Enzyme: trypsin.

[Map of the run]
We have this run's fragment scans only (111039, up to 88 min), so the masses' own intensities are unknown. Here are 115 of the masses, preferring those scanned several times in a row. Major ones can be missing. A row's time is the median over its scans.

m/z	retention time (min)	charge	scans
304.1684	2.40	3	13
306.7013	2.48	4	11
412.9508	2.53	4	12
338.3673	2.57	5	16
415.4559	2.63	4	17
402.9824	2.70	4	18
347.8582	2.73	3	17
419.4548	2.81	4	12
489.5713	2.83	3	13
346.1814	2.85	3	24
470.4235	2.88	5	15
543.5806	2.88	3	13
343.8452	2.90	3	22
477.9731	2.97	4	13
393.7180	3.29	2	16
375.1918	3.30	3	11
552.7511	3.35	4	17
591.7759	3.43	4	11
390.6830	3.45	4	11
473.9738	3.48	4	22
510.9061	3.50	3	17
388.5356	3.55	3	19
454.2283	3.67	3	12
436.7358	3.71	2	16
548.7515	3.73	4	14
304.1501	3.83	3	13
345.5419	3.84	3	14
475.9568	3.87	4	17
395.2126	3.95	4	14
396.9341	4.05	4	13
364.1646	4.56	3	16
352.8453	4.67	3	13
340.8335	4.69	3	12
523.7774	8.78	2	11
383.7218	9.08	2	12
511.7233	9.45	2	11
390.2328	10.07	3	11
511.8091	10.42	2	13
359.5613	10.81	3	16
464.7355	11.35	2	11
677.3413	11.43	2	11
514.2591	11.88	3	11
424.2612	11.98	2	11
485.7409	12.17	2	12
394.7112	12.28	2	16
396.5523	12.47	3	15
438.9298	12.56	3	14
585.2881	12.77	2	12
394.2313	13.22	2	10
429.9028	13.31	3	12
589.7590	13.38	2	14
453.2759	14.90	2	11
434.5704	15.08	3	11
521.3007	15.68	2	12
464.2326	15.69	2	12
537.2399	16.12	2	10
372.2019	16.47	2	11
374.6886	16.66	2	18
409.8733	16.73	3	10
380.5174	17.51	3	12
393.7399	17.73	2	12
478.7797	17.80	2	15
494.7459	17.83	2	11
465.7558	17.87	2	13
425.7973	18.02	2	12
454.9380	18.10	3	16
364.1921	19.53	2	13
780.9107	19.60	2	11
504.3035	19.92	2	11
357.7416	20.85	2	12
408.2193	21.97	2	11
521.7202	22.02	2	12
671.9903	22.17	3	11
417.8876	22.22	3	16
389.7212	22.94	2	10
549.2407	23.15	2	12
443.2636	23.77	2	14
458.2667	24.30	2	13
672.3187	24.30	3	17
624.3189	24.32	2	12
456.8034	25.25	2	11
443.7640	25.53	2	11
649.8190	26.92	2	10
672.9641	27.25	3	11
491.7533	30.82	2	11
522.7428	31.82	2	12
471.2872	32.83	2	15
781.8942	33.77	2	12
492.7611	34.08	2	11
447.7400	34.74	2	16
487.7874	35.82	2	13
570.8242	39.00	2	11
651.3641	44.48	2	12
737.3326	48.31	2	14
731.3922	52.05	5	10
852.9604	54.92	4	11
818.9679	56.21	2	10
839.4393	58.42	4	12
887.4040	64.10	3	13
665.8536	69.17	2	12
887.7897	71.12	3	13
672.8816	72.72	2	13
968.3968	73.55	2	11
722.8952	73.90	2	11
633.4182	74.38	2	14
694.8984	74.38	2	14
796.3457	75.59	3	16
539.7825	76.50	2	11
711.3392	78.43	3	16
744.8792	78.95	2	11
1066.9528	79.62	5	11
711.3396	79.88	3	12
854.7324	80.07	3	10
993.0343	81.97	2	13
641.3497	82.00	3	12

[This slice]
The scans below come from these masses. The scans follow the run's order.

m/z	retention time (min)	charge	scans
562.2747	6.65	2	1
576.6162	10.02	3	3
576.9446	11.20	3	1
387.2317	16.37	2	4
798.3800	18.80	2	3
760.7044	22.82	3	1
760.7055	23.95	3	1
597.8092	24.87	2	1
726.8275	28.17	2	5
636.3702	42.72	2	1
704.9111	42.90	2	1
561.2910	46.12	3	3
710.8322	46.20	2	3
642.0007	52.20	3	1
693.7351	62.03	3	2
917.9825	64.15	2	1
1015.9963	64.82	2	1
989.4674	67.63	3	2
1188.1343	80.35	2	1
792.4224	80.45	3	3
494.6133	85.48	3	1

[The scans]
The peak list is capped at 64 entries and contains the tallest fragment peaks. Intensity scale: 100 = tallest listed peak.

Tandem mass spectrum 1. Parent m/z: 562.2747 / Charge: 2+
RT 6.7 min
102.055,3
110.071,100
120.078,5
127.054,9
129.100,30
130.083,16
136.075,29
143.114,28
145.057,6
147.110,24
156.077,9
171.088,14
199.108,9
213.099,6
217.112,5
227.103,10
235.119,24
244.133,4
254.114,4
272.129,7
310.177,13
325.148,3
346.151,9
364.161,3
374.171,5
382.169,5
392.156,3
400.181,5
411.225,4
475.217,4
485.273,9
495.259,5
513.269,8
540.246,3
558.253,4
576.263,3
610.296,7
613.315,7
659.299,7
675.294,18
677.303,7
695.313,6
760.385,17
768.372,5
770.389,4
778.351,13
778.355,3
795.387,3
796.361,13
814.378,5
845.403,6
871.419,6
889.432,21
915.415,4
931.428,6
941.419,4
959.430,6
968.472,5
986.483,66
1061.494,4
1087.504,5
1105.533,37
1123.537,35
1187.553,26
Leading candidate: HPEFTTTYK - confident, 99%
Fragment ions:
m/z 110.071: imm. H
m/z 986.483: y8
m/z 1123.537: parent
m/z 136.075: imm. Y
m/z 147.110: y1
m/z 235.119: b2
m/z 889.432: y7
m/z 760.385: y6
m/z 310.177: y2
m/z 796.361: b7-H2O
m/z 227.103: int PE
m/z 346.151: b3-H2O
m/z 199.108: int PE-CO
m/z 613.315: y5
m/z 695.313: b6-H2O
m/z 959.430: b8-H2O
m/z 871.419: y7-H2O
m/z 814.378: b7
m/z 374.171: int PEF
m/z 217.112: b2-H2O
m/z 968.472: y8-H2O
m/z 120.078: imm. F
m/z 411.225: y3
m/z 475.217: int PEFT
m/z 102.055: imm. E
m/z 576.263: int PEFTT
m/z 364.161: b3

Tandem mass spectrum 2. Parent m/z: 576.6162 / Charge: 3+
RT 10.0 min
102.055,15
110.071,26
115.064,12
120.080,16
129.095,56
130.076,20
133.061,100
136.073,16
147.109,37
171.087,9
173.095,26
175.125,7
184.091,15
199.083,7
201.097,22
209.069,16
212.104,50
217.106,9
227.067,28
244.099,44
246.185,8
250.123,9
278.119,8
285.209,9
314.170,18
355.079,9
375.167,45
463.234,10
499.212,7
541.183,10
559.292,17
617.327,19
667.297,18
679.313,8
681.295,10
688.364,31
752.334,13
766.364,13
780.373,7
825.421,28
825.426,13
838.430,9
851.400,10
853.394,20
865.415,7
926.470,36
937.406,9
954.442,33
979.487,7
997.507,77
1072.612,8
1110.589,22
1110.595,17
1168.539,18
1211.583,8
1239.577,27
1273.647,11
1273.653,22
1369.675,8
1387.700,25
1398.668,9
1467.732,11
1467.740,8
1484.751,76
Leading candidate: DQPNYIATHAGENAVK - confident, 99%
Fragment ions:
m/z 997.507: y10
m/z 1484.751: y14
m/z 375.167: int PNY
m/z 926.470: y9
m/z 688.364: y7
m/z 825.421: y8
m/z 227.067: b2-NH3
m/z 110.071: imm. H
m/z 1387.700: y13
m/z 1110.589: y11
m/z 1273.653: y12
m/z 617.327: y6
m/z 1168.539: b11
m/z 559.292: int PNYIA
m/z 102.055: imm. E
m/z 1467.732: y14-NH3
m/z 463.234: y13+++
m/z 1369.675: y13-H2O
m/z 979.487: y10-H2O

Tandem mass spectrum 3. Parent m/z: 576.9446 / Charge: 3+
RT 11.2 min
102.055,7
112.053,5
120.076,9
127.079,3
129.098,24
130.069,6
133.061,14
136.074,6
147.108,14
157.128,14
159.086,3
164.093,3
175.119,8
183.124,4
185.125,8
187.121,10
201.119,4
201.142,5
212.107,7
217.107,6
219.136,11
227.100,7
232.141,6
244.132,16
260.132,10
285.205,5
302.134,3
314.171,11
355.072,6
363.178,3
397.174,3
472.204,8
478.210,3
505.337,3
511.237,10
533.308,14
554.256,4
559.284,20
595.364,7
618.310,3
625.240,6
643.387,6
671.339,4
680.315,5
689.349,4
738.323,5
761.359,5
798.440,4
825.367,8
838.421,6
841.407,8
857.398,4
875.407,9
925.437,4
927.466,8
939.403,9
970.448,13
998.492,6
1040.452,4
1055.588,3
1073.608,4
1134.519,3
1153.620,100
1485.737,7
Relative to scan 2, this peptide measures about 0.99 Da heavier. Moved by the same mass: that scan's y6 to 618.310, y7 to 689.349, y10 to 998.492, y14 to 1485.737.
Leading candidate: DQPNYIATHAGEN(deam)AVK - possible, 55%
Fragment ions:
m/z 102.055: imm. E
m/z 1485.737: y14
m/z 136.074: imm. Y
m/z 998.492: y10
m/z 689.349: y7
m/z 671.339: y7-H2O
m/z 618.310: y6

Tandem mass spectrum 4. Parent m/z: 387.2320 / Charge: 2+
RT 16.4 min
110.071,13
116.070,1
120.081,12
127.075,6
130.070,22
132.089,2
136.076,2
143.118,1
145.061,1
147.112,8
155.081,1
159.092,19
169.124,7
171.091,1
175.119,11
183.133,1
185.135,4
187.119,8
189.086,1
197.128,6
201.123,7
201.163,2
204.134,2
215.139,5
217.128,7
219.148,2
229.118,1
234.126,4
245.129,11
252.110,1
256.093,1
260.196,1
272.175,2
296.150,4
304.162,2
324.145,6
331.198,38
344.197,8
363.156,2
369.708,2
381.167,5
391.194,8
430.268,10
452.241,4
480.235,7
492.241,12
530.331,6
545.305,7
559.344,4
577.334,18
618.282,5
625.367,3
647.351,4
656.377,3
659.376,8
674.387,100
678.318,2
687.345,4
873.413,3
Leading candidate: VPFVPSK - confident, 98%
Fragment ions:
m/z 674.387: y6
m/z 331.198: y3
m/z 577.334: y5
m/z 120.081: imm. F
m/z 245.129: int PF
m/z 430.268: y4
m/z 147.112: y1
m/z 344.197: b3
m/z 197.128: b2
m/z 656.377: y6-H2O

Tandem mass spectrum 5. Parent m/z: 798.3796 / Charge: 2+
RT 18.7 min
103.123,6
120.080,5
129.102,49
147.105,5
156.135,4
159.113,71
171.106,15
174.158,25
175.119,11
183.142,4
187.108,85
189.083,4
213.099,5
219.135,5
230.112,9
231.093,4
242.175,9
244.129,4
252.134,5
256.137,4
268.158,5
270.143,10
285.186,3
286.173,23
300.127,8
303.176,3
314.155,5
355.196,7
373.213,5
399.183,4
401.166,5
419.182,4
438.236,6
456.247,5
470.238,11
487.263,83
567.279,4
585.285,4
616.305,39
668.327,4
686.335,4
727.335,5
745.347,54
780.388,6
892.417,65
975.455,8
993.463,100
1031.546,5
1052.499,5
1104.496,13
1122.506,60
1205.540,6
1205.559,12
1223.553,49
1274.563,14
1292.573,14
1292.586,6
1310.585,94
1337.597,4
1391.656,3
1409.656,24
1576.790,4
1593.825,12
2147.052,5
Leading candidate: SVVSTETFEEPSQR - confident, 99%
Fragment ions:
m/z 993.463: y8
m/z 1310.585: y11
m/z 187.108: b2
m/z 487.263: y4
m/z 159.113: a2
m/z 892.417: y7
m/z 1122.506: y9
m/z 745.347: y6
m/z 1223.553: y10
m/z 616.305: y5
m/z 1409.656: y12
m/z 286.173: b3
m/z 1292.573: y11-H2O
m/z 1104.496: y9-H2O
m/z 470.238: y4-NH3
m/z 175.119: y1
m/z 975.455: y8-H2O
m/z 355.196: b4-H2O
m/z 1205.540: y10-H2O
m/z 727.335: y6-H2O
m/z 456.247: b5-H2O
m/z 120.080: imm. F
m/z 585.285: b6-H2O
m/z 686.335: b7-H2O
m/z 303.176: y2

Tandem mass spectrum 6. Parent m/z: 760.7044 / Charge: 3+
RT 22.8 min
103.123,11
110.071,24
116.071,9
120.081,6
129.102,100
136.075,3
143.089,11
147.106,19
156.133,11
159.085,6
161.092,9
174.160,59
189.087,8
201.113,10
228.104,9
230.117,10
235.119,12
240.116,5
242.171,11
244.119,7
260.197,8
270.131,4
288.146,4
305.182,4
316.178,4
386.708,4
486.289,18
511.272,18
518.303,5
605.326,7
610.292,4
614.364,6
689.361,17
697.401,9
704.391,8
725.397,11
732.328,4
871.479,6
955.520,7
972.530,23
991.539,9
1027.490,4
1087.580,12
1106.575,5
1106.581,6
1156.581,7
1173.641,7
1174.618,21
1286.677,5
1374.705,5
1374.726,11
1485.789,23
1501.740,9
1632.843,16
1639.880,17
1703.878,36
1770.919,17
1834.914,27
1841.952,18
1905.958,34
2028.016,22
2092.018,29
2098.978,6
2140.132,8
Leading candidate: STGEAMAM(ox)GERPSAALVSAAASAK - likely, 75%; or STGEAM(ox)AMGERPSAALVSAAASAK - unlikely, 15%
The fragments leave the site open.
Fragment ions for the first candidate:
m/z 129.102: y1-H2O
m/z 1703.878: y18
m/z 1905.958: y20
m/z 2092.018: y22
m/z 1834.914: y19
m/z 1485.789: y16
m/z 2028.016: y22-CH4SO
m/z 1841.952: y20-CH4SO
m/z 1770.919: y19-CH4SO
m/z 1639.880: y18-CH4SO
m/z 1632.843: y17
m/z 161.092: a2
m/z 189.087: b2
m/z 704.391: y8
m/z 605.326: y7
m/z 871.479: y10-NH3
m/z 305.182: y3

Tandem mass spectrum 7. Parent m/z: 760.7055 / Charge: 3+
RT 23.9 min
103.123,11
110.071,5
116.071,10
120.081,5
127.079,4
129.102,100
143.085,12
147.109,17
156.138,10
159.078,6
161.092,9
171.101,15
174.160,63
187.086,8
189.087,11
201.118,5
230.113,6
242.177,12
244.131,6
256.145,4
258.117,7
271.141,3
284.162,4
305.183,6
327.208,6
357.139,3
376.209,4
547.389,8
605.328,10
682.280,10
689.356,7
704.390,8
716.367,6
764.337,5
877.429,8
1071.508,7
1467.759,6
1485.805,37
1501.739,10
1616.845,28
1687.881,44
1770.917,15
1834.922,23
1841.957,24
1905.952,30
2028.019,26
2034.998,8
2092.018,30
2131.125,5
Leading candidate: STGEAM(ox)AMGERPSAALVSAAASAK - probable, 85%
Fragment ions:
m/z 129.102: y1-H2O
m/z 1687.881: y18
m/z 1485.805: y16
m/z 1905.952: y20
m/z 2092.018: y22
m/z 1616.845: y17
m/z 2028.019: y22-CH4SO
m/z 1841.957: y20-CH4SO
m/z 1834.922: y19
m/z 1770.917: y19-CH4SO
m/z 189.087: b2
m/z 605.328: y7
m/z 161.092: a2
m/z 2034.998: y21
m/z 704.390: y8
m/z 305.183: y3
m/z 230.113: int SAA
m/z 357.139: b4-H2O

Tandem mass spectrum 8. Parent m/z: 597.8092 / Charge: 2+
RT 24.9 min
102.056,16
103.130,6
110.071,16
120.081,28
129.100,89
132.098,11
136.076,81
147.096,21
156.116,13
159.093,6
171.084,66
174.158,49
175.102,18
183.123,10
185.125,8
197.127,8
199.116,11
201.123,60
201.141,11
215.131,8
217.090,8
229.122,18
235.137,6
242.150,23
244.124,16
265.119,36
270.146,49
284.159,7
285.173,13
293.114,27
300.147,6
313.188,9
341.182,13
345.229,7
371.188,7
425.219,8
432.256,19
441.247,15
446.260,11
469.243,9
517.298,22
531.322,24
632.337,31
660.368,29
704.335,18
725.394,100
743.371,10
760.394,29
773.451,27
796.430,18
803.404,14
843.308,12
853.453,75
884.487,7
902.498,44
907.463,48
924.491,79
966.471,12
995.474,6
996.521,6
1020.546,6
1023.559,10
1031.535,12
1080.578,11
Leading candidate: SSIFQSEIQR - probable, 90%
Fragment ions:
m/z 270.146: b3-H2O
m/z 907.463: y7
m/z 632.337: y5
m/z 760.394: y6
m/z 120.081: imm. F
m/z 102.056: imm. E
m/z 743.371: y6-NH3
m/z 1020.546: y8

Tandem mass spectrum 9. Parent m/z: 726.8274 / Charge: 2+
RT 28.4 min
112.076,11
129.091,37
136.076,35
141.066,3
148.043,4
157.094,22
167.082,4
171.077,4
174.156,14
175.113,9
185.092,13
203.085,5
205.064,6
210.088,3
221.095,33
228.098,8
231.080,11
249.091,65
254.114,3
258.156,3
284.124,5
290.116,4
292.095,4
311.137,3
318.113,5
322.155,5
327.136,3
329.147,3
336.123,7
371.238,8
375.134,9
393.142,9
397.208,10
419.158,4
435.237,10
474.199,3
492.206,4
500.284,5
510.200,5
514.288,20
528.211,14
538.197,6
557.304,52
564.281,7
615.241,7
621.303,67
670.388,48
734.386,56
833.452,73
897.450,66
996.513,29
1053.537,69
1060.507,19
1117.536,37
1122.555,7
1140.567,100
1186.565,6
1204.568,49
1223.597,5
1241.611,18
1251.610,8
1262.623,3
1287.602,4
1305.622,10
Leading candidate: M(ox)TSGYYLGEIM(ox)R - confident, 99%
Fragment ions:
m/z 1140.567: y10-CH4SO
m/z 833.452: y7-CH4SO
m/z 1053.537: y9-CH4SO
m/z 621.303: y5
m/z 897.450: y7
m/z 249.091: b2
m/z 734.386: y6
m/z 557.304: y5-CH4SO
m/z 1204.568: y10
m/z 670.388: y6-CH4SO
m/z 1117.536: y9
m/z 136.076: imm. Y
m/z 221.095: a2
m/z 996.513: y8-CH4SO
m/z 1060.507: y8
m/z 1241.611: y11-CH4SO
m/z 185.092: b2-CH4SO
m/z 231.080: b2-H2O
m/z 1305.622: y11
m/z 435.237: y3
m/z 393.142: b4
m/z 375.134: b4-H2O
m/z 371.238: y3-CH4SO
m/z 564.281: y4
m/z 336.123: b3
m/z 1186.565: y10-H2O
m/z 538.197: b5-H2O
m/z 318.113: b3-H2O
m/z 322.155: y2
m/z 500.284: y4-CH4SO
m/z 1287.602: y11-H2O
m/z 492.206: b5-CH4SO
m/z 258.156: y2-CH4SO
m/z 329.147: b4-CH4SO
m/z 327.136: int YY

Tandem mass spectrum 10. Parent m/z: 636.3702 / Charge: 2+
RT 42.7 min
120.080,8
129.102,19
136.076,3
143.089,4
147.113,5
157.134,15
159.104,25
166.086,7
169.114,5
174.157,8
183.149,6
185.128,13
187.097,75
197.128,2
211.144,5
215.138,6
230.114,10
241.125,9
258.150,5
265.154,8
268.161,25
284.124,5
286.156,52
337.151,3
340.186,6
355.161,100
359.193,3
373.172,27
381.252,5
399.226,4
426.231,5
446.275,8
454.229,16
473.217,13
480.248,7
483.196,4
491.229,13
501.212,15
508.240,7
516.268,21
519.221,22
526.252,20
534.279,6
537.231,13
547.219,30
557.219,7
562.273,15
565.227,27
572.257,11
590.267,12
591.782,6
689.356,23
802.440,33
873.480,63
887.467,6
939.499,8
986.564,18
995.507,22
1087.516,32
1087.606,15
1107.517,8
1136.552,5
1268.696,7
Leading candidate: ALTIAIQDSLAR - confident, 99%
Fragment ions:
m/z 873.480: y8
m/z 802.440: y7
m/z 268.161: b3-H2O
m/z 689.356: y6
m/z 986.564: y9
m/z 157.134: a2
m/z 1087.606: y10
m/z 185.128: b2
m/z 446.275: y4
m/z 381.252: b4-H2O

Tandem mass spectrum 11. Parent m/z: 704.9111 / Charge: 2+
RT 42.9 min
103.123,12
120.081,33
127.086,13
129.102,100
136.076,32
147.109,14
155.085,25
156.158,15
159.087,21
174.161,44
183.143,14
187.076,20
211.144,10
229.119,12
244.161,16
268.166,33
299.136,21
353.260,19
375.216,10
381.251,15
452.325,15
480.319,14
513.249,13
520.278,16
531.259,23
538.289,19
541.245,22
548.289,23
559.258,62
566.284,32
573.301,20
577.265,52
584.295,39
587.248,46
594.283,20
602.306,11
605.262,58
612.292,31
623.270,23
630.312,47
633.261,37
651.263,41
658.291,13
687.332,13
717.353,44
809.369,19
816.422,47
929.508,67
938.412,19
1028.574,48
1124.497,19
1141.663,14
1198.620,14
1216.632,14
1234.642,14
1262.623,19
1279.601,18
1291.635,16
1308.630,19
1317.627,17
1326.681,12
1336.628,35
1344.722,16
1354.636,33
Leading candidate: GPLLVIVSGPQGSGK - confident, 99%
Fragment ions:
m/z 129.102: y1-H2O
m/z 929.508: y10
m/z 1028.574: y11
m/z 816.422: y9
m/z 717.353: y8
m/z 268.166: b3
m/z 573.301: y6
m/z 452.325: a5
m/z 381.251: b4
m/z 1141.663: y12
m/z 480.319: b5
m/z 127.086: a2

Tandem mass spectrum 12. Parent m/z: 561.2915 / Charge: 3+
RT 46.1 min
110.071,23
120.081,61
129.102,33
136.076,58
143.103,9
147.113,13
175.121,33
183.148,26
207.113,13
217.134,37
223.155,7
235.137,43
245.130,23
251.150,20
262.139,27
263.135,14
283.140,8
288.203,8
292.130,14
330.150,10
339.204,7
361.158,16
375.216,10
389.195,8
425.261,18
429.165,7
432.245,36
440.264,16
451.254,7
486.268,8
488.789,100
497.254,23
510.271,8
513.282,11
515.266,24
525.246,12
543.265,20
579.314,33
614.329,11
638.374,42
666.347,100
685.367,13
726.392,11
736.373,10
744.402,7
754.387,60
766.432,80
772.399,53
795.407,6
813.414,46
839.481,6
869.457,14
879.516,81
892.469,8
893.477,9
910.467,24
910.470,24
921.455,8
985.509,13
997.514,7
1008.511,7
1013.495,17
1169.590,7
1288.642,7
Leading candidate: YVLHTASPFSFGLDK - confident, 99%
Fragment ions:
m/z 666.347: y6
m/z 120.081: imm. F
m/z 754.387: b7-H2O
m/z 136.076: imm. Y
m/z 772.399: b7
m/z 813.414: y7
m/z 432.245: y4
m/z 129.102: y1-H2O
m/z 579.314: y5
m/z 262.139: y2
m/z 910.467: y8
m/z 110.071: imm. H
m/z 245.130: b2-H2O
m/z 251.150: int LH
m/z 869.457: b8
m/z 292.130: int SFG
m/z 147.113: y1
m/z 685.367: b6
m/z 614.329: b5
m/z 513.282: b4
m/z 223.155: int LH-CO
m/z 1288.642: y12-H2O
m/z 1169.590: y11
m/z 744.402: a7
m/z 795.407: y7-H2O

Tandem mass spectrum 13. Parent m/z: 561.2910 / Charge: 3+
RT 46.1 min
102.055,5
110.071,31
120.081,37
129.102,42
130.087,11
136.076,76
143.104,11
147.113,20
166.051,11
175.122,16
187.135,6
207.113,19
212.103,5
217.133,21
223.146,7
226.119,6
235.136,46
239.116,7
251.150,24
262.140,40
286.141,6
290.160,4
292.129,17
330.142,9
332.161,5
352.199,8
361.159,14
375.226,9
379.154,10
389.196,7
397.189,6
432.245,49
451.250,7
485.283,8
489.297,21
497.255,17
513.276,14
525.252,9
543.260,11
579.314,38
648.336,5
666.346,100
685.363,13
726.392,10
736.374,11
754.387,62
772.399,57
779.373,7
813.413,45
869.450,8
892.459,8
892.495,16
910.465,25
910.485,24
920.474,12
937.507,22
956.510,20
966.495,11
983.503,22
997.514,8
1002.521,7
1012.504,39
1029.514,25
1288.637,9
Same precursor as scan 12 and at about the same time. The peaks in common include that scan's b8, y1, y2, y4, y5, y6, y7 and y8.
Leading candidate: YVLHTASPFSFGLDK - confident, 99%
Fragment ions:
m/z 666.346: y6
m/z 136.076: imm. Y
m/z 754.387: b7-H2O
m/z 772.399: b7
m/z 432.245: y4
m/z 813.413: y7
m/z 129.102: y1-H2O
m/z 262.140: y2
m/z 579.314: y5
m/z 120.081: imm. F
m/z 110.071: imm. H
m/z 910.465: y8
m/z 251.150: int LH
m/z 147.113: y1
m/z 292.129: int SFG
m/z 685.363: b6
m/z 130.087: y1-NH3
m/z 1288.637: y12-H2O
m/z 375.226: y3
m/z 869.450: b8
m/z 352.199: int LHT
m/z 892.459: y8-H2O
m/z 239.116: int HT
m/z 286.141: int GLD
m/z 648.336: y6-H2O
m/z 332.161: int SPF
m/z 290.160: y5++

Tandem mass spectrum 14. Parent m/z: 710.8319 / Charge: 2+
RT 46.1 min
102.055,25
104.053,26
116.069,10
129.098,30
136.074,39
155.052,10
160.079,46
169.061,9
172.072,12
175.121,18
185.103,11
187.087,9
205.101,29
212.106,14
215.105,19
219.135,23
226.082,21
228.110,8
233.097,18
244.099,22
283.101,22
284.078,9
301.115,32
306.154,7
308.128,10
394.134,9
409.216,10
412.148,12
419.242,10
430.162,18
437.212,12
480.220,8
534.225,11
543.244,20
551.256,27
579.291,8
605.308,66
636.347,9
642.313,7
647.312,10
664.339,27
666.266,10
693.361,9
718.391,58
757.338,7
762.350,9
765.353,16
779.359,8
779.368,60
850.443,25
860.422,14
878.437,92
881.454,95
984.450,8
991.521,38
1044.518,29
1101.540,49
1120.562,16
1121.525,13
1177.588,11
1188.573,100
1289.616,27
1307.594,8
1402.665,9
Leading candidate: MTSGYYLGEIMR - confident, 99%
Fragment ions:
m/z 1188.573: y10
m/z 881.454: y7
m/z 605.308: y5
m/z 718.391: y6
m/z 1101.540: y9
m/z 136.074: imm. Y
m/z 1044.518: y8
m/z 205.101: a2
m/z 1289.616: y11
m/z 104.053: imm. M
m/z 102.055: imm. E
m/z 175.121: y1
m/z 233.097: b2
m/z 419.242: y3

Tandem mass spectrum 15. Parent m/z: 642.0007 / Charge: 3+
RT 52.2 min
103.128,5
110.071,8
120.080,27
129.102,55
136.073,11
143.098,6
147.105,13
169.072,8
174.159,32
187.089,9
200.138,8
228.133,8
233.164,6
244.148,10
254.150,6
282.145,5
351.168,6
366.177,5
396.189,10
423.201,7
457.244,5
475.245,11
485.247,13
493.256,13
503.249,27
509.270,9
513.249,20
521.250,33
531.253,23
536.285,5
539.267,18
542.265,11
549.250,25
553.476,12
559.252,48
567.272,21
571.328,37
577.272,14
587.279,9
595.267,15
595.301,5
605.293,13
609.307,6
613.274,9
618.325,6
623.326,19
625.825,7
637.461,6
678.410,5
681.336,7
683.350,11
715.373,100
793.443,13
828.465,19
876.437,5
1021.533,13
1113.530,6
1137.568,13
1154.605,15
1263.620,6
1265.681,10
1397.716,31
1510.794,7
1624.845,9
Leading candidate: EGINIFLDGHIPSENLR - confident, 99%
Fragment ions:
m/z 715.373: y6
m/z 1397.716: y12
m/z 120.080: imm. F
m/z 828.465: y7
m/z 1137.568: y10
m/z 396.189: b4-H2O
m/z 1624.845: y14
m/z 509.270: b5-H2O
m/z 110.071: imm. H
m/z 1510.794: y13
m/z 625.825: y11++
m/z 423.201: int LDGH
m/z 618.325: y5
m/z 282.145: b3-H2O

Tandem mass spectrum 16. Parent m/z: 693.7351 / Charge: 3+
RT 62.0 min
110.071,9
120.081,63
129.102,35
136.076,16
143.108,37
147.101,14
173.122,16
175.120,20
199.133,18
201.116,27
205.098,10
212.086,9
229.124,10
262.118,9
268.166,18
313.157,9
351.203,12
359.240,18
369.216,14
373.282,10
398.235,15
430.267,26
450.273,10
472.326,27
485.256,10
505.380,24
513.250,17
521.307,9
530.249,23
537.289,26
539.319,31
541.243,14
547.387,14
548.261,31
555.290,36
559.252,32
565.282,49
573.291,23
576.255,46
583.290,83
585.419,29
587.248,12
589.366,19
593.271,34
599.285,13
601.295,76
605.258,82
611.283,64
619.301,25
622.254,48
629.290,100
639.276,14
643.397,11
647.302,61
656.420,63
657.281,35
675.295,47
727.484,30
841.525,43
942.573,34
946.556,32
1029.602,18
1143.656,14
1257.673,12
Leading candidate: GIPVATVAINNSTNAALLAIR - confident, 99%
Fragment ions:
m/z 841.525: y8
m/z 942.573: y9
m/z 539.319: b6
m/z 727.484: y7
m/z 472.326: y4
m/z 175.120: y1
m/z 1029.602: y10
m/z 268.166: b3
m/z 359.240: y3
m/z 1143.656: y11
m/z 521.307: b6-H2O

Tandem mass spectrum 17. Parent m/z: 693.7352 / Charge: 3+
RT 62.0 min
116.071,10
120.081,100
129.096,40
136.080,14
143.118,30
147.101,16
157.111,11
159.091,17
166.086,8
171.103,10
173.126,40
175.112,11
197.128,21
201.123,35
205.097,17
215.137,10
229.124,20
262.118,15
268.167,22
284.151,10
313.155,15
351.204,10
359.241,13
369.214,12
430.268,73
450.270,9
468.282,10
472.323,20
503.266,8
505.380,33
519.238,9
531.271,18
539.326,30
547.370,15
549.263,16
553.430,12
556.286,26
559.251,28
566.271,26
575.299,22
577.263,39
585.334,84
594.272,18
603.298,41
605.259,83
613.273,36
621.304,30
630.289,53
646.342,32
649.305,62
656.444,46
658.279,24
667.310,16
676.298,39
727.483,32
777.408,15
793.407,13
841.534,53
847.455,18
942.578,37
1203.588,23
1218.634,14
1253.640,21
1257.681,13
The same precursor as scan 16 and at about the same time. Shared peaks include that scan's b3, b6, y3, y4, y7, y8 and y9.
Leading candidate: GIPVATVAINNSTNAALLAIR - probable, 90%
Fragment ions:
m/z 841.534: y8
m/z 656.444: y6
m/z 942.578: y9
m/z 727.483: y7
m/z 143.118: a2
m/z 539.326: b6
m/z 268.167: b3
m/z 472.323: y4
m/z 359.241: y3
m/z 1257.681: y12

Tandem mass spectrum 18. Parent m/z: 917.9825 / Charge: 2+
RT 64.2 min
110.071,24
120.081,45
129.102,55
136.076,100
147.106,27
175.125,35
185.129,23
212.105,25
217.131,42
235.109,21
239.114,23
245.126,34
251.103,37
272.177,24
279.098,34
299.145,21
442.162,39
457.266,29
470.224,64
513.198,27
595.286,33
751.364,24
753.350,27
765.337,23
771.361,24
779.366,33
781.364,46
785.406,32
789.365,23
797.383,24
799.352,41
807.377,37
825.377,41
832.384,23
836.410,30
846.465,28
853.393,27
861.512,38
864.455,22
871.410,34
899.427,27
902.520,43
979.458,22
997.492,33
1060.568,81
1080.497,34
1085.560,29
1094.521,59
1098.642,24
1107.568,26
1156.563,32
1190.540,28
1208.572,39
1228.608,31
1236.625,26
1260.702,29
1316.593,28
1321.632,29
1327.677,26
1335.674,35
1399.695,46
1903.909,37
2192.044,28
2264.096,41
Leading candidate: MLVGVVETGLFIDNAEK - probable, 90%
Fragment ions:
m/z 129.102: y1-H2O
m/z 120.081: imm. F
m/z 1335.674: y12
m/z 836.410: y7
m/z 1107.568: y10
m/z 1236.625: y11

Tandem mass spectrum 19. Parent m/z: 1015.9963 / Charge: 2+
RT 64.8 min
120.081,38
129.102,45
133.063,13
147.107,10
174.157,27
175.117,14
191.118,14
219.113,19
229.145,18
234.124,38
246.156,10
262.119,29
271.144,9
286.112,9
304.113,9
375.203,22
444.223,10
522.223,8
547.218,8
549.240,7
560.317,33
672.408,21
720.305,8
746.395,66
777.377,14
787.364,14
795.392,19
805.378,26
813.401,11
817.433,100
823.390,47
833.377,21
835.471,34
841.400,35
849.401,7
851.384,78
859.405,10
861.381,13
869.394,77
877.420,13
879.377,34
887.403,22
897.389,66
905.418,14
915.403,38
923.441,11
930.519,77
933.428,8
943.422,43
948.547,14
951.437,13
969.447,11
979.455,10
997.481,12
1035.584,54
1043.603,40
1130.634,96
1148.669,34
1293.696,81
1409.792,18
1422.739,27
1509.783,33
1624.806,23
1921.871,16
Leading candidate: FASTDSEYSLLAWTNVAR - confident, 99%
Fragment ions:
m/z 817.433: y7
m/z 1130.634: y10
m/z 1293.696: y11
m/z 930.519: y8
m/z 746.395: y6
m/z 1043.603: y9
m/z 120.081: imm. F
m/z 560.317: y5
m/z 1509.783: y13
m/z 1422.739: y12
m/z 1624.806: y14
m/z 219.113: b2
m/z 175.117: y1
m/z 191.118: a2
m/z 246.156: y2
m/z 304.113: int STD
m/z 522.223: b5

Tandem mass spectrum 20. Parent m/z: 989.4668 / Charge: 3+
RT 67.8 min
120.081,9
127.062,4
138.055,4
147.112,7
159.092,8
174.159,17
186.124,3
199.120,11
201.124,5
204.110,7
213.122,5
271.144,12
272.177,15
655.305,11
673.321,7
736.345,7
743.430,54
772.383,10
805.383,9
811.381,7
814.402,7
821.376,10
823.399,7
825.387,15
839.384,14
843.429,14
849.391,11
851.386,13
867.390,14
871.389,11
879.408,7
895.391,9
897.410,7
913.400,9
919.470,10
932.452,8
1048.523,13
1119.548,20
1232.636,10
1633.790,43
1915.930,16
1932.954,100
Leading candidate: unidentified

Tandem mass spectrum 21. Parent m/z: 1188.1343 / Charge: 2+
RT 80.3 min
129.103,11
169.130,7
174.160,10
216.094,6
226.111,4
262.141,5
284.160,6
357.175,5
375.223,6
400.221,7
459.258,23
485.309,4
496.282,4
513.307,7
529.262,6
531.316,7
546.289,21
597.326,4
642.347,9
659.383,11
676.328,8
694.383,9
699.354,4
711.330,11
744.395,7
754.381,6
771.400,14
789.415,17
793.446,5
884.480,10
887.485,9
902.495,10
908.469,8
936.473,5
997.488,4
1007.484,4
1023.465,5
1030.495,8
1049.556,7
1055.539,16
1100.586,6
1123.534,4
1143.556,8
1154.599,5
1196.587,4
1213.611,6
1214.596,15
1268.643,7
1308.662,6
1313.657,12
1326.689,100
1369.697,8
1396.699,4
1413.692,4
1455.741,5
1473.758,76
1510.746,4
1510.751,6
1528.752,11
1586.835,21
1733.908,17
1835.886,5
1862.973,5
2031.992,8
Leading candidate: no reliable match

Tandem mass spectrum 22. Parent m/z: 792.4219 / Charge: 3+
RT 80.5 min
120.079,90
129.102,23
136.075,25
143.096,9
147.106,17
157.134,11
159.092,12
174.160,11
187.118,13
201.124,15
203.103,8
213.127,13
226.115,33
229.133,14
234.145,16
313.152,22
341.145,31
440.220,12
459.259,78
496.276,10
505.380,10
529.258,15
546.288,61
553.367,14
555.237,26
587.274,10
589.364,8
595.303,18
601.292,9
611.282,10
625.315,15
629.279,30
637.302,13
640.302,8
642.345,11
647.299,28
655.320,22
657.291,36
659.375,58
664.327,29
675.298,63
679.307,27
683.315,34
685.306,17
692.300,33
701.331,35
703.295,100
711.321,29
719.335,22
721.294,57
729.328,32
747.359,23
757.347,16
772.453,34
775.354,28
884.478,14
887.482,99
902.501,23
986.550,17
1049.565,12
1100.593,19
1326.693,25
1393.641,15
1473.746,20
Leading candidate: unidentified

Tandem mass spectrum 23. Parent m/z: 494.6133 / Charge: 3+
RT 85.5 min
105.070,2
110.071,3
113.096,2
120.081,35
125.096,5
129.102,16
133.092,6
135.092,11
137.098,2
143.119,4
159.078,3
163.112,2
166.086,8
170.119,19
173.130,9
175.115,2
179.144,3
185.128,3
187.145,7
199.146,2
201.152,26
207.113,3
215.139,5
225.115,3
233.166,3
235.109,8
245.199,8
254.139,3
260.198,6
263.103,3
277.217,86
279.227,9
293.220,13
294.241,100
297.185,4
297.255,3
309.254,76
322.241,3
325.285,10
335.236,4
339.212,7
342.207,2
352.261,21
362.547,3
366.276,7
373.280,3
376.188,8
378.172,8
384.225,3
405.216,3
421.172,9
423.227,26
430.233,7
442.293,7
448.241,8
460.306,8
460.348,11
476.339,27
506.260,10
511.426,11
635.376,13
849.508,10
Leading candidate: FSADIVTLFDLIK - probable, 90%
Fragment ions:
m/z 120.081: imm. F
m/z 129.102: y1-H2O
m/z 635.376: y5
m/z 849.508: y7
m/z 421.172: b4
m/z 235.109: b2
m/z 187.145: y3++
m/z 260.198: y2
m/z 207.113: a2
m/z 373.280: y3

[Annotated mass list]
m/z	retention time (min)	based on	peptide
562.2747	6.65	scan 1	HPEFTTTYK
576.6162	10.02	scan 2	DQPNYIATHAGENAVK
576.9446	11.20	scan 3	DQPNYIATHAGEN(deam)AVK (uncertain)
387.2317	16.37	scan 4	VPFVPSK
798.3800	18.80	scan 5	SVVSTETFEEPSQR
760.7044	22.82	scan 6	STGEAMAM(ox)GERPSAALVSAAASAK (site uncertain)
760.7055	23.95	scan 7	STGEAM(ox)AMGERPSAALVSAAASAK
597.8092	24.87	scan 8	SSIFQSEIQR
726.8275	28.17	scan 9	M(ox)TSGYYLGEIM(ox)R
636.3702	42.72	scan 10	ALTIAIQDSLAR
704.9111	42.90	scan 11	GPLLVIVSGPQGSGK
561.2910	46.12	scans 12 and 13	YVLHTASPFSFGLDK
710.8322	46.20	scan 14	MTSGYYLGEIMR
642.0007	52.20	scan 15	EGINIFLDGHIPSENLR
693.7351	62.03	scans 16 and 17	GIPVATVAINNSTNAALLAIR
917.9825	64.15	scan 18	MLVGVVETGLFIDNAEK
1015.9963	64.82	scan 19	FASTDSEYSLLAWTNVAR
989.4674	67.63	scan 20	unlabelled
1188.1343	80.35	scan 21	unlabelled
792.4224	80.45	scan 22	unlabelled
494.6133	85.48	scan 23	FSADIVTLFDLIK